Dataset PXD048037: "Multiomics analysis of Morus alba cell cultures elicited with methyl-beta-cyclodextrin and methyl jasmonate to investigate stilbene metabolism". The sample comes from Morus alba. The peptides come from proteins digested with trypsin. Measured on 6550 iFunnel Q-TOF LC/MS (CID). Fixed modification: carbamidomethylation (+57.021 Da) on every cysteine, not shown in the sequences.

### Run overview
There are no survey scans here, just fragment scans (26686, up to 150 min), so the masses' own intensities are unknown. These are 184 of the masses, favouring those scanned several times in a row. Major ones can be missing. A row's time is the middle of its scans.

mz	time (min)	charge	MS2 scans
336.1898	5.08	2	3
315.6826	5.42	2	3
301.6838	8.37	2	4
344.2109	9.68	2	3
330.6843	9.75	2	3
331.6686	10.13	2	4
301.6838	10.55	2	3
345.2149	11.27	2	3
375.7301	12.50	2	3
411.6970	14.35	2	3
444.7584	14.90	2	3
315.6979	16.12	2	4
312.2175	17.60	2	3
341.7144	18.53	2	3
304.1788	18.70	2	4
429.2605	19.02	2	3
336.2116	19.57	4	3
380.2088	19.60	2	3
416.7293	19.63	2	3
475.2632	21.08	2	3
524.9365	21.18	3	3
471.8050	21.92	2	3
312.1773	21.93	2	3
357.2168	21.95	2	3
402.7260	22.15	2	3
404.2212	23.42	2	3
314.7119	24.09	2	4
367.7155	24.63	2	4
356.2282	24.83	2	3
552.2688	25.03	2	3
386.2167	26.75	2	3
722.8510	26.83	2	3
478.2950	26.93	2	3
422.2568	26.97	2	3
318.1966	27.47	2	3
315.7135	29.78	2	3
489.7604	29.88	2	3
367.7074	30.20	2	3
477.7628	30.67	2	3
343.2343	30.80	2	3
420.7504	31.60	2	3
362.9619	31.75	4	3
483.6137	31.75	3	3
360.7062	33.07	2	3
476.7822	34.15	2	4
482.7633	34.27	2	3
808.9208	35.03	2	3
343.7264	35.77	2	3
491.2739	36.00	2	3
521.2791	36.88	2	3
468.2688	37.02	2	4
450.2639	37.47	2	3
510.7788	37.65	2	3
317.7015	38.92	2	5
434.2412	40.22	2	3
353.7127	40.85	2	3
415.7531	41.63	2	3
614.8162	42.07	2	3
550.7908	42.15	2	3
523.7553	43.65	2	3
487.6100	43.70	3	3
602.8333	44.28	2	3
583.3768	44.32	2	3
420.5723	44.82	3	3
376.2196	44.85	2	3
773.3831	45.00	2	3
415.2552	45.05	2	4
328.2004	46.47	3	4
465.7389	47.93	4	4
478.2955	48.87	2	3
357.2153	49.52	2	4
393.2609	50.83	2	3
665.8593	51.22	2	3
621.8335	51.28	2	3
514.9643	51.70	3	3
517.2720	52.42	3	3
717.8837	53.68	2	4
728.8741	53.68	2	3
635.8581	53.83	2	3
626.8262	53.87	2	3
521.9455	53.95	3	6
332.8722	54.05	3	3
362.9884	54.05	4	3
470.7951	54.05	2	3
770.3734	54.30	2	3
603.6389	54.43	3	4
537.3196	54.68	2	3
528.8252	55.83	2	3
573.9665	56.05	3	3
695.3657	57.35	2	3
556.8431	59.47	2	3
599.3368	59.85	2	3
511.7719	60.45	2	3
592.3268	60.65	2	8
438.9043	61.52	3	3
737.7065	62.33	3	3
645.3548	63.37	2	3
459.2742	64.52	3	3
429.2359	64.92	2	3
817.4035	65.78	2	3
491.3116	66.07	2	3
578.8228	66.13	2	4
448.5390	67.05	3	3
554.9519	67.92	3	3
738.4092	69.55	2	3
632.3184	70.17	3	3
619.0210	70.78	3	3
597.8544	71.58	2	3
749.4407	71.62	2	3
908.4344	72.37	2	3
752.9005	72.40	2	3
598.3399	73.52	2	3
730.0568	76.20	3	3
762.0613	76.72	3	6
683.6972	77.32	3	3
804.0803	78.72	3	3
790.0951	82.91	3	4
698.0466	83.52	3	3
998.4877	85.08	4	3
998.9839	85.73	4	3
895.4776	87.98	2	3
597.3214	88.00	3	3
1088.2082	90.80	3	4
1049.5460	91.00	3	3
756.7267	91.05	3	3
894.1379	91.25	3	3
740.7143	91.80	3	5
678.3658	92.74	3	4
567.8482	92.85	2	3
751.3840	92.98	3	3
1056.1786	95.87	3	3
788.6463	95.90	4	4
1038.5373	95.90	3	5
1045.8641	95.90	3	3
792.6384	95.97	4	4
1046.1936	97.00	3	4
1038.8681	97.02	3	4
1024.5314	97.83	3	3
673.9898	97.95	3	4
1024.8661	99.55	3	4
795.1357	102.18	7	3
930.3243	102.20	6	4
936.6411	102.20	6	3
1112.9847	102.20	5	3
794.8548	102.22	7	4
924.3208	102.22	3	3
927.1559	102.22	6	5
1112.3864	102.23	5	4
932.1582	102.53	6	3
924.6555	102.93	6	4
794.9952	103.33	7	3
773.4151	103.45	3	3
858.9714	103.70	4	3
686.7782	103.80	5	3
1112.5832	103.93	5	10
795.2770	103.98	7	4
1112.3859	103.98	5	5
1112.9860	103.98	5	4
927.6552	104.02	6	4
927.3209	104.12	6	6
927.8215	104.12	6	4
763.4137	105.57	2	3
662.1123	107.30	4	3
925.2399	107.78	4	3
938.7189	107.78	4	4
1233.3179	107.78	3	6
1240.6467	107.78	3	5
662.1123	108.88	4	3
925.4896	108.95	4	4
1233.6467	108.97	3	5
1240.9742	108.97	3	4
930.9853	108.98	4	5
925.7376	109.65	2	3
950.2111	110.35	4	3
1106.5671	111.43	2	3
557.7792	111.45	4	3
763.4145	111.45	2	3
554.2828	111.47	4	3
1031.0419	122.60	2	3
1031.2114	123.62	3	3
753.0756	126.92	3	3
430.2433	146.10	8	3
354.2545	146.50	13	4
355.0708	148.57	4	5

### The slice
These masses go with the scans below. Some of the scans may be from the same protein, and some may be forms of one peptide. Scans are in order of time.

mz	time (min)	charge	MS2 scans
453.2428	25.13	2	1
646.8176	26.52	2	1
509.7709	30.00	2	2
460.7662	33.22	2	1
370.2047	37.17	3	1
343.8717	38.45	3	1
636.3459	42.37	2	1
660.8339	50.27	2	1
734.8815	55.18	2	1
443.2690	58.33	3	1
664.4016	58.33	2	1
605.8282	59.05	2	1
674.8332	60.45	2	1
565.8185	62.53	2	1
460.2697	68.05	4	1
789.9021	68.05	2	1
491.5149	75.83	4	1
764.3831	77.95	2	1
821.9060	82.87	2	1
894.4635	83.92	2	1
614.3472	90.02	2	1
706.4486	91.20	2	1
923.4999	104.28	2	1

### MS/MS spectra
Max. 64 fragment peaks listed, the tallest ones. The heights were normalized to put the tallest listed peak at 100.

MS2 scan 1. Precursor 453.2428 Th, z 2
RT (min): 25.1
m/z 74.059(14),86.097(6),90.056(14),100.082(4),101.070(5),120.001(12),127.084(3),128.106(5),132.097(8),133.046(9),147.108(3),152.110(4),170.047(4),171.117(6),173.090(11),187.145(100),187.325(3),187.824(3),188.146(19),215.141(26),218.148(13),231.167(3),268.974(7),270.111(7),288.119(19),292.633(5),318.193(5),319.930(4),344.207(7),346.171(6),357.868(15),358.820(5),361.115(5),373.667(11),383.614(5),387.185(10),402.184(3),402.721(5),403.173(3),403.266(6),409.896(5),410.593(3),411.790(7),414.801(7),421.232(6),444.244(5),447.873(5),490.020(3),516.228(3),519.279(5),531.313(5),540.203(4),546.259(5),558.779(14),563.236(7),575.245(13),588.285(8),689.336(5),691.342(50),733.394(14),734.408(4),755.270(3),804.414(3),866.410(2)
Suggested sequence: TLCEAIAK (very likely, 95%)
Fragment ions: a1 = 74.059 | imm. L/I = 86.097 | a2 = 187.145 | a2 13C = 188.146 | b2 = 215.141 | y2 = 218.148 | y6 2+ = 346.171 | internal-CEA = 361.115 | y7 2+ = 402.721 | precursor-H2O 2+ = 444.244 | y5 = 531.313 | b5 = 575.245 | y6 = 691.342 | y7 = 804.414

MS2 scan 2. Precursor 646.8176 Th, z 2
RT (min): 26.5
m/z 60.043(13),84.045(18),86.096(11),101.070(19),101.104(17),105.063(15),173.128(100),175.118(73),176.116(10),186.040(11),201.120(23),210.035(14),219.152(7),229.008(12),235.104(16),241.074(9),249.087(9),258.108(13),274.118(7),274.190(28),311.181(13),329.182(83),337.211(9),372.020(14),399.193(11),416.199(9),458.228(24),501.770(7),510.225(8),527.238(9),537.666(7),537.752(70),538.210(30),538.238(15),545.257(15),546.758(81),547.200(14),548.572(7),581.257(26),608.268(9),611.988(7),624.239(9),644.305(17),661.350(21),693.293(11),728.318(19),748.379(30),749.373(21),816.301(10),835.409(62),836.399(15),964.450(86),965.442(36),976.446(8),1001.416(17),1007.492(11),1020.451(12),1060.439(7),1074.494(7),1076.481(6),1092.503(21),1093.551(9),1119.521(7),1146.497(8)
Suggested sequence: SIQESSNCIVR (near certain, 99%)
Fragment ions: imm. E-H2O = 84.045 | imm. L/I = 86.096 | imm. Q = 101.070 | a2 = 173.128 | y1 = 175.118 | b2 = 201.120 | internal-QE = 258.108 | y2 = 274.190 | b3 = 329.182 | b4 = 458.228 | b5-H2O = 527.238 | y9-H2O 2+ = 537.752 | y9-NH3 2+ = 538.238 | b5 = 545.257 | y9 2+ = 546.758 | y5 = 661.350 | b7-H2O = 728.318 | y6 = 748.379 | y7 = 835.409 | y8 = 964.450 | y9-H2O = 1074.494 | y9 = 1092.503

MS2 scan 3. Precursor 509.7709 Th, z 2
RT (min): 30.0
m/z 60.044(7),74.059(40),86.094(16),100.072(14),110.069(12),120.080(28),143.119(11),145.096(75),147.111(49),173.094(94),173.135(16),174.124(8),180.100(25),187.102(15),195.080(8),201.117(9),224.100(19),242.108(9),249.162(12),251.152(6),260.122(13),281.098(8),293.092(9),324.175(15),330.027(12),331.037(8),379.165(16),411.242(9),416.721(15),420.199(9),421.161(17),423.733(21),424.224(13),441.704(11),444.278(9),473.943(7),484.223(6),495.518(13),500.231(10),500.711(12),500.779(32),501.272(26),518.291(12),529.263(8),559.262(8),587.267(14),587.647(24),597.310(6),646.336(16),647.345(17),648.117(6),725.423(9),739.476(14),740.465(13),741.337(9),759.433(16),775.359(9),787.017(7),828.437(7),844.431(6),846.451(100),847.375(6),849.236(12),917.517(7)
Suggested sequence: TASLQEELK (very likely, 90%)
Fragment ions: imm. S = 60.044 | a1 = 74.059 | imm. L/I = 86.094 | a2 = 145.096 | y1 = 147.111 | b2 = 173.094 | b3 = 260.122 | y7 2+ = 423.733 | precursor-H2O 2+ = 500.779 | b5 = 501.272 | y4 = 518.291 | y5 = 646.336 | b7-H2O = 741.337 | y6 = 759.433 | y7-H2O = 828.437 | y7 = 846.451

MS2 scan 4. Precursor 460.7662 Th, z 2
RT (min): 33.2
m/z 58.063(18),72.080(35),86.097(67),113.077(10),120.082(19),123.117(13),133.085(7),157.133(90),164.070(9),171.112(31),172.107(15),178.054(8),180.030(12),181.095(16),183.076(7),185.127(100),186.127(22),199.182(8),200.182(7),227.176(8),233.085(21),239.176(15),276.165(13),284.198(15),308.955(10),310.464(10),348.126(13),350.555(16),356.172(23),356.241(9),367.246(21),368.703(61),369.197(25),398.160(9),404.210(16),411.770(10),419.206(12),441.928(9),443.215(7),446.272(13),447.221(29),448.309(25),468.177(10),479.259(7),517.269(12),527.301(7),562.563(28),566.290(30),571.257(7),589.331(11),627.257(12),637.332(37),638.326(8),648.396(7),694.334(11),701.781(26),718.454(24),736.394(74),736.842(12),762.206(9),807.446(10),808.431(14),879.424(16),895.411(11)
Suggested sequence: IAVASFQGK (near certain, 99%)
Fragment ions: imm. V = 72.080 | imm. L/I = 86.097 | imm. F = 120.082 | a2 = 157.133 | internal-AV = 171.112 | b2 = 185.127 | b3 = 284.198 | y7 2+ = 368.703 | y4 = 479.259 | y5 = 566.290 | b6 = 589.331 | y6 = 637.332 | y7 = 736.394 | y8 = 807.446

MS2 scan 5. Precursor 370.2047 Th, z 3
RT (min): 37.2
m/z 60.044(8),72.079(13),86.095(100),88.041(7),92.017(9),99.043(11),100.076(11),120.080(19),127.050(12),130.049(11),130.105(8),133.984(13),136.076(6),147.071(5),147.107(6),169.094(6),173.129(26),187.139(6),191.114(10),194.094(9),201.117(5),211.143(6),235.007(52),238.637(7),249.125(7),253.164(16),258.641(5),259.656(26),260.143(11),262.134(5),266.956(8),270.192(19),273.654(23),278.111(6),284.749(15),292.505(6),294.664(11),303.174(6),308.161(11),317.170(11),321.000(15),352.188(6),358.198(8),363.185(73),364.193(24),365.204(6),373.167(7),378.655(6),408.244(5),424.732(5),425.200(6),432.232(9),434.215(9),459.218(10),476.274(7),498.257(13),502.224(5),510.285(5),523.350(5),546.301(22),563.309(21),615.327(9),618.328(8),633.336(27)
Suggested sequence: IRFESLTDK (near certain, 98%)
Fragment ions: imm. S = 60.044 | imm. L/I = 86.095 | imm. F = 120.080 | y4 2+ = 238.637 | b2-NH3 = 253.164 | b2 = 270.192 | b4 2+ = 273.654 | b5-H2O 2+ = 308.161 | b5 2+ = 317.170 | y3 = 363.185 | b6-NH3 2+ = 365.204 | y4 = 476.274 | y8 2+ = 498.257 | b4 = 546.301 | y5 = 563.309 | b5-H2O = 615.327 | b5 = 633.336

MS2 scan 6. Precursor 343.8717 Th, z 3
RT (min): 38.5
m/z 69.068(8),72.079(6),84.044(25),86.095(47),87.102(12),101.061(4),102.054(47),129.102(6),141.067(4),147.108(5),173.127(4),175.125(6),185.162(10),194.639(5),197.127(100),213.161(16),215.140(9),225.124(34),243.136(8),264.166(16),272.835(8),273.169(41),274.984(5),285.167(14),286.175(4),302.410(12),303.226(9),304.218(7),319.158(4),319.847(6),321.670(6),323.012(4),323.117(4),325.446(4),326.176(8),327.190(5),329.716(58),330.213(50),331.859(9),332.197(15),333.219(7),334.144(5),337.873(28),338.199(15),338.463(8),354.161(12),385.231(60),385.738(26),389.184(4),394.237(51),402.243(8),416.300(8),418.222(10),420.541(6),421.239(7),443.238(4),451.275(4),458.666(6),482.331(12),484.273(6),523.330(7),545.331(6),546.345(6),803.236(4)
Suggested sequence: ELELEIKR (likely, 75%)
Fragment ions: imm. E-H2O = 84.044 | imm. L/I = 86.095 | a1 = 102.054 | a2 = 215.140 | b2-H2O = 225.124 | b2 = 243.136 | y4-H2O 2+ = 264.166 | y4 2+ = 273.169 | y5 2+ = 329.716 | precursor-H2O 3+ = 337.873 | precursor-NH3 3+ = 338.199 | b3-H2O = 354.161 | y6-H2O 2+ = 385.231 | y6 2+ = 394.237 | y3 = 416.300 | y4 = 545.331

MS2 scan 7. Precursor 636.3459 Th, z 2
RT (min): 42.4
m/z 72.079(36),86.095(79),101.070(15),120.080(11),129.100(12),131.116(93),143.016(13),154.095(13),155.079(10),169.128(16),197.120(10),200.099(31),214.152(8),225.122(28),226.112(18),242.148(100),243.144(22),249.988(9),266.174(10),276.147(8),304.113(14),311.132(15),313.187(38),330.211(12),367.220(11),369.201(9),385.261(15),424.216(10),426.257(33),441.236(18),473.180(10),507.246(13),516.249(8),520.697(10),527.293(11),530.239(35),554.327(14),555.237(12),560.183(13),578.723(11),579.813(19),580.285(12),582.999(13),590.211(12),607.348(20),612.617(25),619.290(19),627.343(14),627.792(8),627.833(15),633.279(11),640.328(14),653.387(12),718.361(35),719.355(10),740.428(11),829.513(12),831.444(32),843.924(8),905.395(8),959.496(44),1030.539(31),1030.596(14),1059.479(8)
Suggested sequence: LQAQLVDVEEK (near certain, 99%)
Fragment ions: imm. V = 72.079 | imm. L/I = 86.095 | imm. Q = 101.070 | a2 = 214.152 | b2-NH3 = 225.122 | b2 = 242.148 | b3 = 313.187 | b4-NH3 = 424.216 | b5 = 554.327 | y5 = 619.290 | precursor-H2O 2+ = 627.343 | precursor-NH3 2+ = 627.833 | b6 = 653.387 | y6 = 718.361 | y7 = 831.444 | y8 = 959.496 | y9 = 1030.539

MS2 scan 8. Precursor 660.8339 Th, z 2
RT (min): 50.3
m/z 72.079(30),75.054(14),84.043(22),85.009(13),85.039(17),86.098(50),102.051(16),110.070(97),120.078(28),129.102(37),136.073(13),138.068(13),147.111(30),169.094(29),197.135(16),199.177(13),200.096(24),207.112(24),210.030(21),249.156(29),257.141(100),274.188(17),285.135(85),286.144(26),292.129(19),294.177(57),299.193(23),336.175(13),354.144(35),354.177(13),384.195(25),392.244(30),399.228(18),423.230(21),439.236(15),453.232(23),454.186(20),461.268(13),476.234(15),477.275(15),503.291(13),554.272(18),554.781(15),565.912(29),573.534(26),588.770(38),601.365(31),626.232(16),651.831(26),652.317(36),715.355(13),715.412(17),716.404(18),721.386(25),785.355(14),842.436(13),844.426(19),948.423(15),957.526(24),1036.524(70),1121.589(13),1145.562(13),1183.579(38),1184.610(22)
Suggested sequence: HFSVEGQLEFK (near certain, 99%)
Fragment ions: imm. V = 72.079 | imm. E-H2O = 84.043 | imm. L/I = 86.098 | imm. H = 110.070 | imm. F = 120.078 | y1-H2O = 129.102 | y1 = 147.111 | a2 = 257.141 | b2 = 285.135 | y2 = 294.177 | y3 = 423.230 | b4-H2O = 453.232 | precursor-H2O 2+ = 651.831 | precursor-NH3 2+ = 652.317 | y6 = 721.386 | b7 = 785.355 | y9 = 1036.524 | y10 = 1183.579

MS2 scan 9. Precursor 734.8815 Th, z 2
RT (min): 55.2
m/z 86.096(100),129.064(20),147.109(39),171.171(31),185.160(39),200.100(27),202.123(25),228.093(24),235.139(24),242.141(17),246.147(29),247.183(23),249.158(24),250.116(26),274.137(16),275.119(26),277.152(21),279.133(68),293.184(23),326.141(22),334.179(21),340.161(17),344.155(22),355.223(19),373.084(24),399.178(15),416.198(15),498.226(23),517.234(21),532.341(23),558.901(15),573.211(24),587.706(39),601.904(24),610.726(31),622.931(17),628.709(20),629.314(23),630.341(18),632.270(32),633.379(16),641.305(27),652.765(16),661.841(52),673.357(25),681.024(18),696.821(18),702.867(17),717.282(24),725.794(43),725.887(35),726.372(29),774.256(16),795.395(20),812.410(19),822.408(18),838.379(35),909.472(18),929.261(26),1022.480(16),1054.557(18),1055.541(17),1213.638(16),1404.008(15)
Suggested sequence: AGAGSATLSMAYAAVK (very likely, 90%)
Fragment ions: imm. L/I = 86.096 | b2 = 129.064 | y1 = 147.109 | b3 = 200.100 | b5-H2O = 326.141 | b5 = 344.155 | b7-H2O = 498.226 | b8 = 629.314 | y8-H2O = 822.408

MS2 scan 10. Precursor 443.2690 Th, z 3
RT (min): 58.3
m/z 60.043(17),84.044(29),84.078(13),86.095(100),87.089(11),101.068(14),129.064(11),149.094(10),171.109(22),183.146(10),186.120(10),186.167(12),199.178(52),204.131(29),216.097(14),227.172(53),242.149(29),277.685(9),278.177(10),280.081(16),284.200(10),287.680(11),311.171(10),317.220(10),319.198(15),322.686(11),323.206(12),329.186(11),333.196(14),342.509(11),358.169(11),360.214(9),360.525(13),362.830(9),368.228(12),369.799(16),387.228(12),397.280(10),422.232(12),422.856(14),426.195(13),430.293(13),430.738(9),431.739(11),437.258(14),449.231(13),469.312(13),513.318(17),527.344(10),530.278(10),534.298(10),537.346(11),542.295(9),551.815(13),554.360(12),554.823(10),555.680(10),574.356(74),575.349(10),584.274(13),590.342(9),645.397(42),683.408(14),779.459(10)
Suggested sequence: LLVAASQAGSLIGK (near certain, 99%)
Fragment ions: imm. Q-NH3 = 84.044 | imm. L/I = 86.095 | internal-AG = 129.064 | a2 = 199.178 | y2 = 204.131 | internal-SQ = 216.097 | b2 = 227.172 | internal-VAA = 242.149 | y6 2+ = 287.680 | y3 = 317.220 | y7 2+ = 323.206 | internal-AASQ = 358.169 | y8 2+ = 387.228 | b4 = 397.280 | y9-NH3 2+ = 422.232 | y9 2+ = 430.738 | precursor-H2O 3+ = 437.258 | b6-H2O = 537.346 | y6 = 574.356 | y7 = 645.397 | b7 = 683.408

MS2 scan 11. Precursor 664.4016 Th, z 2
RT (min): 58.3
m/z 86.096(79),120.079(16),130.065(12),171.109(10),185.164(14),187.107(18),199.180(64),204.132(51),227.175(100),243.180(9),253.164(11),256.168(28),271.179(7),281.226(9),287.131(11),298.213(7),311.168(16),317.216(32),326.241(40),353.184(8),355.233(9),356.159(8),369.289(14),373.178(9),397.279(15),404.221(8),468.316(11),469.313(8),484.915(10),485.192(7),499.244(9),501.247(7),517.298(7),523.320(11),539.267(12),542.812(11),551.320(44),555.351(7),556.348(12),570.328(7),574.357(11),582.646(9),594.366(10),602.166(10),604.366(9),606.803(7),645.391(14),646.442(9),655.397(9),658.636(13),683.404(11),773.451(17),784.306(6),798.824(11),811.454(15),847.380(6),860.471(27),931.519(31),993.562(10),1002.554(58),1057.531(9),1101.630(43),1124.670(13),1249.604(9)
The same neutral mass as scan 10, at another charge and at about the same time. Recurring here: that scan's b2, b4, b7, y2, y3, y6 and y7.
Suggested sequence: LLVAASQAGSLIGK (near certain, 99%)
Fragment ions: imm. L/I = 86.096 | y2-NH3 = 187.107 | a2 = 199.180 | y2 = 204.132 | b2 = 227.175 | internal-ASQ = 287.131 | y3 = 317.216 | b3 = 326.241 | internal-LVAA = 355.233 | b4 = 397.279 | b5 = 468.316 | y12-NH3 2+ = 542.812 | y12 2+ = 551.320 | b6 = 555.351 | y6-H2O = 556.348 | y6 = 574.357 | y7 = 645.391 | precursor-H2O 2+ = 655.397 | b7 = 683.404 | y8 = 773.451 | b9 = 811.454 | y9 = 860.471 | y10 = 931.519 | b11-H2O = 993.562 | y11 = 1002.554 | y12 = 1101.630 | b12 = 1124.670

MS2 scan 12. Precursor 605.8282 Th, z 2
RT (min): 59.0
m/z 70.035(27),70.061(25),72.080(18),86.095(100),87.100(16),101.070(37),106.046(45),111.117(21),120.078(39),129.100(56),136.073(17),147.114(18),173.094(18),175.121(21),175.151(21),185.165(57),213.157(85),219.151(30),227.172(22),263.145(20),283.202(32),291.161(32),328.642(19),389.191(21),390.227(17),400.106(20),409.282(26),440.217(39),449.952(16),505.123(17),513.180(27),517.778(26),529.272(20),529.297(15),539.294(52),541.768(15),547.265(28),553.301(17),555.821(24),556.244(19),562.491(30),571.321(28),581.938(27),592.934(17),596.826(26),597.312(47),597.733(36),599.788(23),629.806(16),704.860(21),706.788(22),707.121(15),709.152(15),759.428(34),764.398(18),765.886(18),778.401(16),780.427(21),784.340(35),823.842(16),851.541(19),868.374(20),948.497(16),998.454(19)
Suggested sequence: none found

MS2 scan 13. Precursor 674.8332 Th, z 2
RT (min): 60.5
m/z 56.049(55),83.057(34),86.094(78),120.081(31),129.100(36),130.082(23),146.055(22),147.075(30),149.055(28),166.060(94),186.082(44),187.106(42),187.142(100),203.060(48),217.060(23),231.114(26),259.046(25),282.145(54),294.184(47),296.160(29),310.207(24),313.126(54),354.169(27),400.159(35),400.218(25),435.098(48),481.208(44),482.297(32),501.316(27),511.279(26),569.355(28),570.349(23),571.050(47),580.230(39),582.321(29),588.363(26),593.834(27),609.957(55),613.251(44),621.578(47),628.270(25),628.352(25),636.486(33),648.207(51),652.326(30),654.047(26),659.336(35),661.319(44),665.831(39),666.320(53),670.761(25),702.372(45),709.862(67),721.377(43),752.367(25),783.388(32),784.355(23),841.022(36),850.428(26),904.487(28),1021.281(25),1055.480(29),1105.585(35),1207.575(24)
Against scan 8, this peptide measures about 28.00 Da heavier. The peaks in common include that scan's y2 and y6. Shifted by that mass: that scan's b2 to 313.126.
Suggested sequence: [Formyl]-HFSVEGQLEFK (very likely, 85%)
Fragment ions: imm. L/I = 86.094 | imm. F = 120.081 | y1-H2O = 129.100 | b1 = 166.060 | y2 = 294.184 | b2 = 313.126 | b3 = 400.159 | b4-H2O = 481.208 | b5 = 628.270 | precursor-H2O 2+ = 665.831 | precursor-NH3 2+ = 666.320 | y6 = 721.377 | y7 = 850.428 | b9 = 1055.480

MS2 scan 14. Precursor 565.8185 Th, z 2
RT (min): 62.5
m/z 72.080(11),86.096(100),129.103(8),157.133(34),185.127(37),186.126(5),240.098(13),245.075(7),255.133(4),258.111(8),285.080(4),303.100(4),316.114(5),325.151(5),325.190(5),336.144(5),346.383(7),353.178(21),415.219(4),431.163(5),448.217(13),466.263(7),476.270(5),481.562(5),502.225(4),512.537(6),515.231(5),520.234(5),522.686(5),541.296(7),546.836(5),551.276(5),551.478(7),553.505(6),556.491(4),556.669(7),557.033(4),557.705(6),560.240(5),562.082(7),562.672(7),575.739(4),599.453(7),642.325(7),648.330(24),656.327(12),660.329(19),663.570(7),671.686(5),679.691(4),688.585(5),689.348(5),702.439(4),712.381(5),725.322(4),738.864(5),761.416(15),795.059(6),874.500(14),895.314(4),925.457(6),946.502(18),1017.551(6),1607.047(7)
Suggested sequence: IADELLDLTK (very likely, 90%)
Fragment ions: imm. L/I = 86.096 | y1-H2O = 129.103 | a2 = 157.133 | b2 = 185.127 | internal-ADE = 316.114 | y4 = 476.270 | y6 = 702.439 | y8 = 946.502 | y9 = 1017.551
Likely also present: EQILSIWDK/2 at m/z 566.31, with y3 = 448.217 | y5 = 648.330 | y6 = 761.416 | y7 = 874.500

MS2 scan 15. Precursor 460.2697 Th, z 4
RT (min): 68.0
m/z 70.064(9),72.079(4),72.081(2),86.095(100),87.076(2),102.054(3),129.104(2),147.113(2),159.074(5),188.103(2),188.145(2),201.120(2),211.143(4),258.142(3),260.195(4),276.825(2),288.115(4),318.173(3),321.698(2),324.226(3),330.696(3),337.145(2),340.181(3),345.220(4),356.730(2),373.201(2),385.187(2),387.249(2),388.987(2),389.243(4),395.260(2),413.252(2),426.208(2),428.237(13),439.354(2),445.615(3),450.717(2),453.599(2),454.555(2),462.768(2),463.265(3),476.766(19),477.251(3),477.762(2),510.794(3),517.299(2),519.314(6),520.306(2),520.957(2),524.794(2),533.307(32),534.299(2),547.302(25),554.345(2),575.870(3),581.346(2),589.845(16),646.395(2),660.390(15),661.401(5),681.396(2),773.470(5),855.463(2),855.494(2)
Suggested sequence: RKAEQELPLILSAELK (very likely, 90%)
Fragment ions: imm. P = 70.064 | imm. L/I = 86.095 | imm. E = 102.054 | y1 = 147.113 | internal-SA = 159.074 | internal-LP = 211.143 | y2 = 260.195 | internal-SAE = 288.115 | b8 3+ = 318.173 | y6-H2O 2+ = 321.698 | internal-LPL = 324.226 | y6 2+ = 330.696 | y7 2+ = 387.249 | y3 = 389.243 | b7 2+ = 428.237 | b8 2+ = 476.766 | b9-NH3 2+ = 524.794 | b9 2+ = 533.307 | y5 = 547.302 | b10-NH3 2+ = 581.346 | b10 2+ = 589.845 | b11 2+ = 646.395 | y6 = 660.390 | b12-NH3 2+ = 681.396 | y7 = 773.470 | b7 = 855.463

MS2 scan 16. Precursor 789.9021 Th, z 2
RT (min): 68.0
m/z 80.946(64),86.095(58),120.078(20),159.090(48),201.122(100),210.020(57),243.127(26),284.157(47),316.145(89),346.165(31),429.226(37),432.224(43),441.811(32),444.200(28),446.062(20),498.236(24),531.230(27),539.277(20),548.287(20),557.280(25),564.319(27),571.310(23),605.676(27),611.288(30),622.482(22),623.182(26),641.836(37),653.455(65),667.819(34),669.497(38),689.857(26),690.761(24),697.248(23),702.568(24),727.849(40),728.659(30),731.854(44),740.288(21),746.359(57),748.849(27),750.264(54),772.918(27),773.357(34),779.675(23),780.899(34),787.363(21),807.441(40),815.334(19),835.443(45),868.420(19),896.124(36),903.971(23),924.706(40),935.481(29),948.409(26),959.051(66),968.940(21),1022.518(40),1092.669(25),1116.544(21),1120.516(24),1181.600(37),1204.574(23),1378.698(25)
Suggested sequence: ISDLQSELEAFQAK (very likely, 90%)
Fragment ions: imm. L/I = 86.095 | imm. F = 120.078 | b2 = 201.122 | b3 = 316.145 | b5-H2O = 539.277 | y5 = 564.319 | y12 2+ = 689.857 | b7 = 773.357 | precursor-H2O 2+ = 780.899 | y8 = 935.481 | y9 = 1022.518 | y12 = 1378.698

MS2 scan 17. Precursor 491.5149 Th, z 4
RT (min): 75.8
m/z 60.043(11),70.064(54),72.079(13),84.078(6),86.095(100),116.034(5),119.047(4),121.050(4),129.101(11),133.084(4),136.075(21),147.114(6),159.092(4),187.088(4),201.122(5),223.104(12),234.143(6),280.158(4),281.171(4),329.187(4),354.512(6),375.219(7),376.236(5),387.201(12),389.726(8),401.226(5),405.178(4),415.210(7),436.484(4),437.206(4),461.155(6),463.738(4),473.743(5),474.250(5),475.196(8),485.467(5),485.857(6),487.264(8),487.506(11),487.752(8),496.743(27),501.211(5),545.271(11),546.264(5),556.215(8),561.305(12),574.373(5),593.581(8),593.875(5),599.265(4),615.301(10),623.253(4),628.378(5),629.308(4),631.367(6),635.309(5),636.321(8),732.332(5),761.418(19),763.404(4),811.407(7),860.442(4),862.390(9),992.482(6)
Suggested sequence: KHSEFISYPISLWVEK (near certain, 99%)
Fragment ions: imm. S = 60.043 | imm. P = 70.064 | imm. V = 72.079 | imm. L/I = 86.095 | y1-H2O = 129.101 | imm. Y = 136.075 | y1 = 147.114 | imm. W = 159.092 | internal-IS = 201.122 | y5-NH3 2+ = 329.187 | y3 = 375.219 | internal-SLW = 387.201 | b7 2+ = 415.210 | precursor-NH3 4+ = 487.264 | b8 2+ = 496.743 | internal-HSEF = 501.211 | b9 2+ = 545.271 | y4 = 561.305 | b5 = 629.308 | b11-H2O 2+ = 636.321 | y6 = 761.418 | b7-H2O = 811.407 | b8 = 992.482

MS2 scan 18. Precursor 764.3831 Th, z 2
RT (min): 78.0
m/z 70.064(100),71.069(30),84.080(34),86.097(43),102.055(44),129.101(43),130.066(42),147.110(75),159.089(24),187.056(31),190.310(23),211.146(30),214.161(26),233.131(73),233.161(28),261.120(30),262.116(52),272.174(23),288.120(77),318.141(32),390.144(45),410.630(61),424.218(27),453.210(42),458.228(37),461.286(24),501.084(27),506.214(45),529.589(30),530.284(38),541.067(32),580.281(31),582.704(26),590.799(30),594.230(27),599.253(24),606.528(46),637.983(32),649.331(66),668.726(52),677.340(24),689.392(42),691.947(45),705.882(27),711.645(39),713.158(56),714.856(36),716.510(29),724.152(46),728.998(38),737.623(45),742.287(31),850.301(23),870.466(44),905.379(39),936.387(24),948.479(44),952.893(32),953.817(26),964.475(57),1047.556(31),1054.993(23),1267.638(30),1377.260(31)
Suggested sequence: PYGYVWLICSAAK (near certain, 99%)
Fragment ions: imm. P = 70.064 | imm. K-NH3 = 84.080 | imm. L/I = 86.097 | y1-H2O = 129.101 | y1 = 147.110 | imm. W = 159.089 | a2 = 233.131 | b2 = 261.120 | b3 = 318.141 | b5 = 580.281 | y6 = 649.331 | y8 = 948.479 | y9 = 1047.556 | y11 = 1267.638

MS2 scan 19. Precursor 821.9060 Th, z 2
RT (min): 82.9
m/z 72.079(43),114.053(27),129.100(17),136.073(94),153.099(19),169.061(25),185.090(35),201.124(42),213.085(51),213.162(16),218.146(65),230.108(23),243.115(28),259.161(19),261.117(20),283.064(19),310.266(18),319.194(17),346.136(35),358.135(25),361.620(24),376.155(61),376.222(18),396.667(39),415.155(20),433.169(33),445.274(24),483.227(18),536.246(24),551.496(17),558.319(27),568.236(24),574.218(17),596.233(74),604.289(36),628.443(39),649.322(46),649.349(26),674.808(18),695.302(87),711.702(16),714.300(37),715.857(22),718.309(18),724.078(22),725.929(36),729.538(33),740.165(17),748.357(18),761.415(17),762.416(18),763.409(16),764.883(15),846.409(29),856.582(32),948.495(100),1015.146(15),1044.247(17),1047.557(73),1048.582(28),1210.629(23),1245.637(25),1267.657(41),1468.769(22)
Compared with scan 18, the neutral mass is about 115.05 Da heavier. Shared peaks include scan 18's y6, y8, y9 and y11. Moved by the same mass: scan 18's b2 to 376.155 (b3 here).
Suggested sequence: DPYGYVWLICSAAK (near certain, 99%)
Fragment ions: imm. V = 72.079 | y1-H2O = 129.100 | imm. Y = 136.073 | a2 = 185.090 | y2-NH3 = 201.124 | b2 = 213.085 | y2 = 218.146 | b3-H2O = 358.135 | b3 = 376.155 | y4 = 376.222 | b4-H2O = 415.155 | b4 = 433.169 | y5 = 536.246 | a5 = 568.236 | b5 = 596.233 | y6 = 649.322 | b6 = 695.302 | y12 2+ = 715.857 | y7 = 762.416 | y8 = 948.495 | y9 = 1047.557 | y10 = 1210.629 | y11 = 1267.657

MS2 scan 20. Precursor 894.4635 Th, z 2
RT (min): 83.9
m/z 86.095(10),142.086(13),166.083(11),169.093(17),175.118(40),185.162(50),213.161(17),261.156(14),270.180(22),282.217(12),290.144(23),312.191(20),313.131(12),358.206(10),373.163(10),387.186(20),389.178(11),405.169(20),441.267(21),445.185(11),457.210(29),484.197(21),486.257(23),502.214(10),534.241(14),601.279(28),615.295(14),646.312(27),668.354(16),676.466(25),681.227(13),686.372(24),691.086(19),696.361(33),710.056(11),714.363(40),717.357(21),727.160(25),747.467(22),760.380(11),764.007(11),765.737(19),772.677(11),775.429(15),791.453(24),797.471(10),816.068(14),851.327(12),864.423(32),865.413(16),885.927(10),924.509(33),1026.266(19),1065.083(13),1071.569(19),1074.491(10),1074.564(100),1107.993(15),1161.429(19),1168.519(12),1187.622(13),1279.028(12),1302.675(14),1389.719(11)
Suggested sequence: VLGSEDLPIFALQDDR (near certain, 99%)
Fragment ions: imm. L/I = 86.095 | y1 = 175.118 | a2 = 185.162 | b2 = 213.161 | b3 = 270.180 | y2 = 290.144 | internal-LGSE = 387.186 | y3 = 405.169 | b5 = 486.257 | b6 = 601.279 | y5 = 646.312 | a7 = 686.372 | b7-H2O = 696.361 | b7 = 714.363 | y6 = 717.357 | y7 = 864.423 | b9 = 924.509 | b10 = 1071.569 | y9 = 1074.564 | y10 = 1187.622 | y11 = 1302.675

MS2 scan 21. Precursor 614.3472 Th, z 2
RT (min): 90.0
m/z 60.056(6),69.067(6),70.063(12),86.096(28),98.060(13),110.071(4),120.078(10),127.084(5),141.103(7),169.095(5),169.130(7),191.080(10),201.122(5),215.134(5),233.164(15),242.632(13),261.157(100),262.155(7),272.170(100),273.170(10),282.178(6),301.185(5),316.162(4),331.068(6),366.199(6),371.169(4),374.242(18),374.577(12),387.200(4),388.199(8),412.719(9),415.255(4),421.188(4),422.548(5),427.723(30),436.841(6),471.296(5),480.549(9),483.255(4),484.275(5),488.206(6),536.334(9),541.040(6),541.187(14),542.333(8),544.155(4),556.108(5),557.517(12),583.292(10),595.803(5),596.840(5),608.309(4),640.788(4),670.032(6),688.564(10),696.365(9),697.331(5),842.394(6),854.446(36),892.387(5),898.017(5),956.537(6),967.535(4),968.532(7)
Suggested sequence: FLLPAIWDPR (near certain, 99%)
Fragment ions: imm. P = 70.063 | imm. L/I = 86.096 | imm. F = 120.078 | internal-PA-CO = 141.103 | internal-PA = 169.095 | a2 = 233.164 | b2 = 261.157 | y2 = 272.170 | internal-LPA = 282.178 | b3 = 374.242 | y3 = 387.200 | y7 2+ = 427.723 | b4 = 471.296 | y8 2+ = 484.275 | b5 = 542.333 | y7 = 854.446 | b8 = 956.537 | y8 = 967.535

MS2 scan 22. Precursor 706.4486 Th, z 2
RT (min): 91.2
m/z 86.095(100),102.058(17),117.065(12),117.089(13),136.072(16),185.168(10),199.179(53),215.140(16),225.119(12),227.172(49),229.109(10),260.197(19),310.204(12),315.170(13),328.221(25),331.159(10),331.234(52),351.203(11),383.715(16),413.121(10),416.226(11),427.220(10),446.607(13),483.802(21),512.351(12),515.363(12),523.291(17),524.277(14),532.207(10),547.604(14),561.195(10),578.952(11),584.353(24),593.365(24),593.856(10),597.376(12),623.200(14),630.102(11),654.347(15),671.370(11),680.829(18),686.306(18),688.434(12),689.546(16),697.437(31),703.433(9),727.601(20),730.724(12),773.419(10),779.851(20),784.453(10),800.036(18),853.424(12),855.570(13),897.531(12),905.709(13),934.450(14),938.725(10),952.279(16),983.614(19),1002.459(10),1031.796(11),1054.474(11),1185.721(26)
Suggested sequence: LLTTQNLIALALK (near certain, 99%)
Fragment ions: imm. L/I = 86.095 | a2 = 199.179 | internal-LT = 215.140 | b2 = 227.172 | y2 = 260.197 | b3 = 328.221 | internal-TTQ = 331.159 | y3 = 331.234 | y9-NH3 2+ = 483.802 | y5 = 515.363 | y11-H2O 2+ = 584.353 | y11 2+ = 593.365 | b6-NH3 = 654.347 | b6 = 671.370 | precursor-H2O 2+ = 697.437 | b7 = 784.453 | y8 = 855.570 | b8 = 897.531 | y9 = 983.614 | y11 = 1185.721

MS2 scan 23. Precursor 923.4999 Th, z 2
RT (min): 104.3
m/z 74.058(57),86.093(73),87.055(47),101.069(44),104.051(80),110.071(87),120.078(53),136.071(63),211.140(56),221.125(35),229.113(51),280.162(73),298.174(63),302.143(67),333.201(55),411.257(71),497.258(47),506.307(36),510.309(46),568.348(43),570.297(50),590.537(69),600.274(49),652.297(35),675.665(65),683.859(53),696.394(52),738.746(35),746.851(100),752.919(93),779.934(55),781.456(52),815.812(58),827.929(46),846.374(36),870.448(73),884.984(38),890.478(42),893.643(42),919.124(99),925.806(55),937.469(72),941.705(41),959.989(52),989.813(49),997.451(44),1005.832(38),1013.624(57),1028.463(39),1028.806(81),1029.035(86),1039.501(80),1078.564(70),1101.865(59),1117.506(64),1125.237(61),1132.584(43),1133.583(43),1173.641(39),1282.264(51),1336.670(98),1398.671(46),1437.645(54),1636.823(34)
Suggested sequence: LPSIVGFGNAMELALTGR (very likely, 90%)
Fragment ions: imm. T = 74.058 | imm. N = 87.055 | imm. M = 104.051 | imm. F = 120.078 | b2 = 211.140 | b3-H2O = 280.162 | b3 = 298.174 | b4 = 411.257 | b7-H2O = 696.394 | y8 = 890.478 | y11 = 1132.584 | y11 13C = 1133.583 | y13 = 1336.670

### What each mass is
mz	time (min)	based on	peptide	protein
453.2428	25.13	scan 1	TLCEAIAK	Malate dehydrogenase (W9RYI8)
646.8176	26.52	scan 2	SIQESSNCIVR	Poly(RC)-binding protein 1 (W9RHP7)
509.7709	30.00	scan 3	TASLQEELK	Uncharacterized protein (W9R374)
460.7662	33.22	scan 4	IAVASFQGK	Protein TolB (W9RDL6)
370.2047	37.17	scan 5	IRFESLTDK	Heat shock cognate protein 80 (W9RXY8)
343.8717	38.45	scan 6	ELELEIKR (uncertain)	Uncharacterized protein (W9R374), if the peptide is right
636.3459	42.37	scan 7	LQAQLVDVEEK	Uncharacterized protein (W9R374)
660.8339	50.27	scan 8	HFSVEGQLEFK	Heat shock cognate protein 80 (W9RXY8)
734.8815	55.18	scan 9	AGAGSATLSMAYAAVK	Malate dehydrogenase (W9RYI8)
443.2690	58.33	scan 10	LLVAASQAGSLIGK	Poly(RC)-binding protein 1 (W9RHP7)
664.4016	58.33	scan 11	LLVAASQAGSLIGK	Poly(RC)-binding protein 1 (W9RHP7)
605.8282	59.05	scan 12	not assigned	-
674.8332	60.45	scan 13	[Formyl]-HFSVEGQLEFK	Heat shock cognate protein 80 (W9RXY8)
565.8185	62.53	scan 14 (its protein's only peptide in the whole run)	IADELLDLTK	50S ribosomal protein (W9SMR4) (rests on one peptide)
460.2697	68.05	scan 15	RKAEQELPLILSAELK	VOC domain-containing protein (W9RDZ4)
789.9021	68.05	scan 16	ISDLQSELEAFQAK	Uncharacterized protein (W9R374)
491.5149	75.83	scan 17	KHSEFISYPISLWVEK	Heat shock cognate protein 80 (W9RXY8)
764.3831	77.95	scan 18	PYGYVWLICSAAK	VOC domain-containing protein (W9RDZ4)
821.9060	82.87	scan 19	DPYGYVWLICSAAK	VOC domain-containing protein (W9RDZ4)
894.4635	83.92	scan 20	VLGSEDLPIFALQDDR	Poly(RC)-binding protein 1 (W9RHP7)
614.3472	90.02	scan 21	FLLPAIWDPR	Protein EXORDIUM-like 2 (W9RFX2)
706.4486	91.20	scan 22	LLTTQNLIALALK	Protein EXORDIUM-like 2 (W9RFX2)
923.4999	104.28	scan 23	LPSIVGFGNAMELALTGR	Delta(3,5)-Delta(2,4)-dienoyl-CoA isomerase (W9QLC1)

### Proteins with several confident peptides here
- Scans 1 and 9: 2 peptides of Malate dehydrogenase (L484_016089, W9RYI8, Morus notabilis). These scans cover residues 149-156 and 268-283 of its 362 residues.
- Scans 2, 10, 11 and 20: 3 peptides of Poly(RC)-binding protein 1 (L484_024555, W9RHP7, Morus notabilis). These scans cover residues 166-179 and 186-212 of its 462 residues.
- Scans 3, 7 and 16: 3 peptides of Uncharacterized protein (L484_009331, W9R374, Morus notabilis). These scans cover residues 151-161, 260-268 and 676-689 of its 1381 residues. Scan 6 may belong here too.
- Scans 5, 8, 13 and 17: 3 peptides of Heat shock cognate protein 80 (L484_020213, W9RXY8, Morus notabilis). These scans cover residues 46-54, 197-212 and 299-309 of its 732 residues.
- Scans 15, 18 and 19: 3 peptides of VOC domain-containing protein (L484_015849, W9RDZ4, Morus notabilis). These scans cover residues 58-73 and 144-157 of its 164 residues.
- Scans 21 and 22: 2 peptides of Protein EXORDIUM-like 2 (L484_012733, W9RFX2, Morus notabilis). These scans cover residues 109-121 and 277-286 of its 294 residues.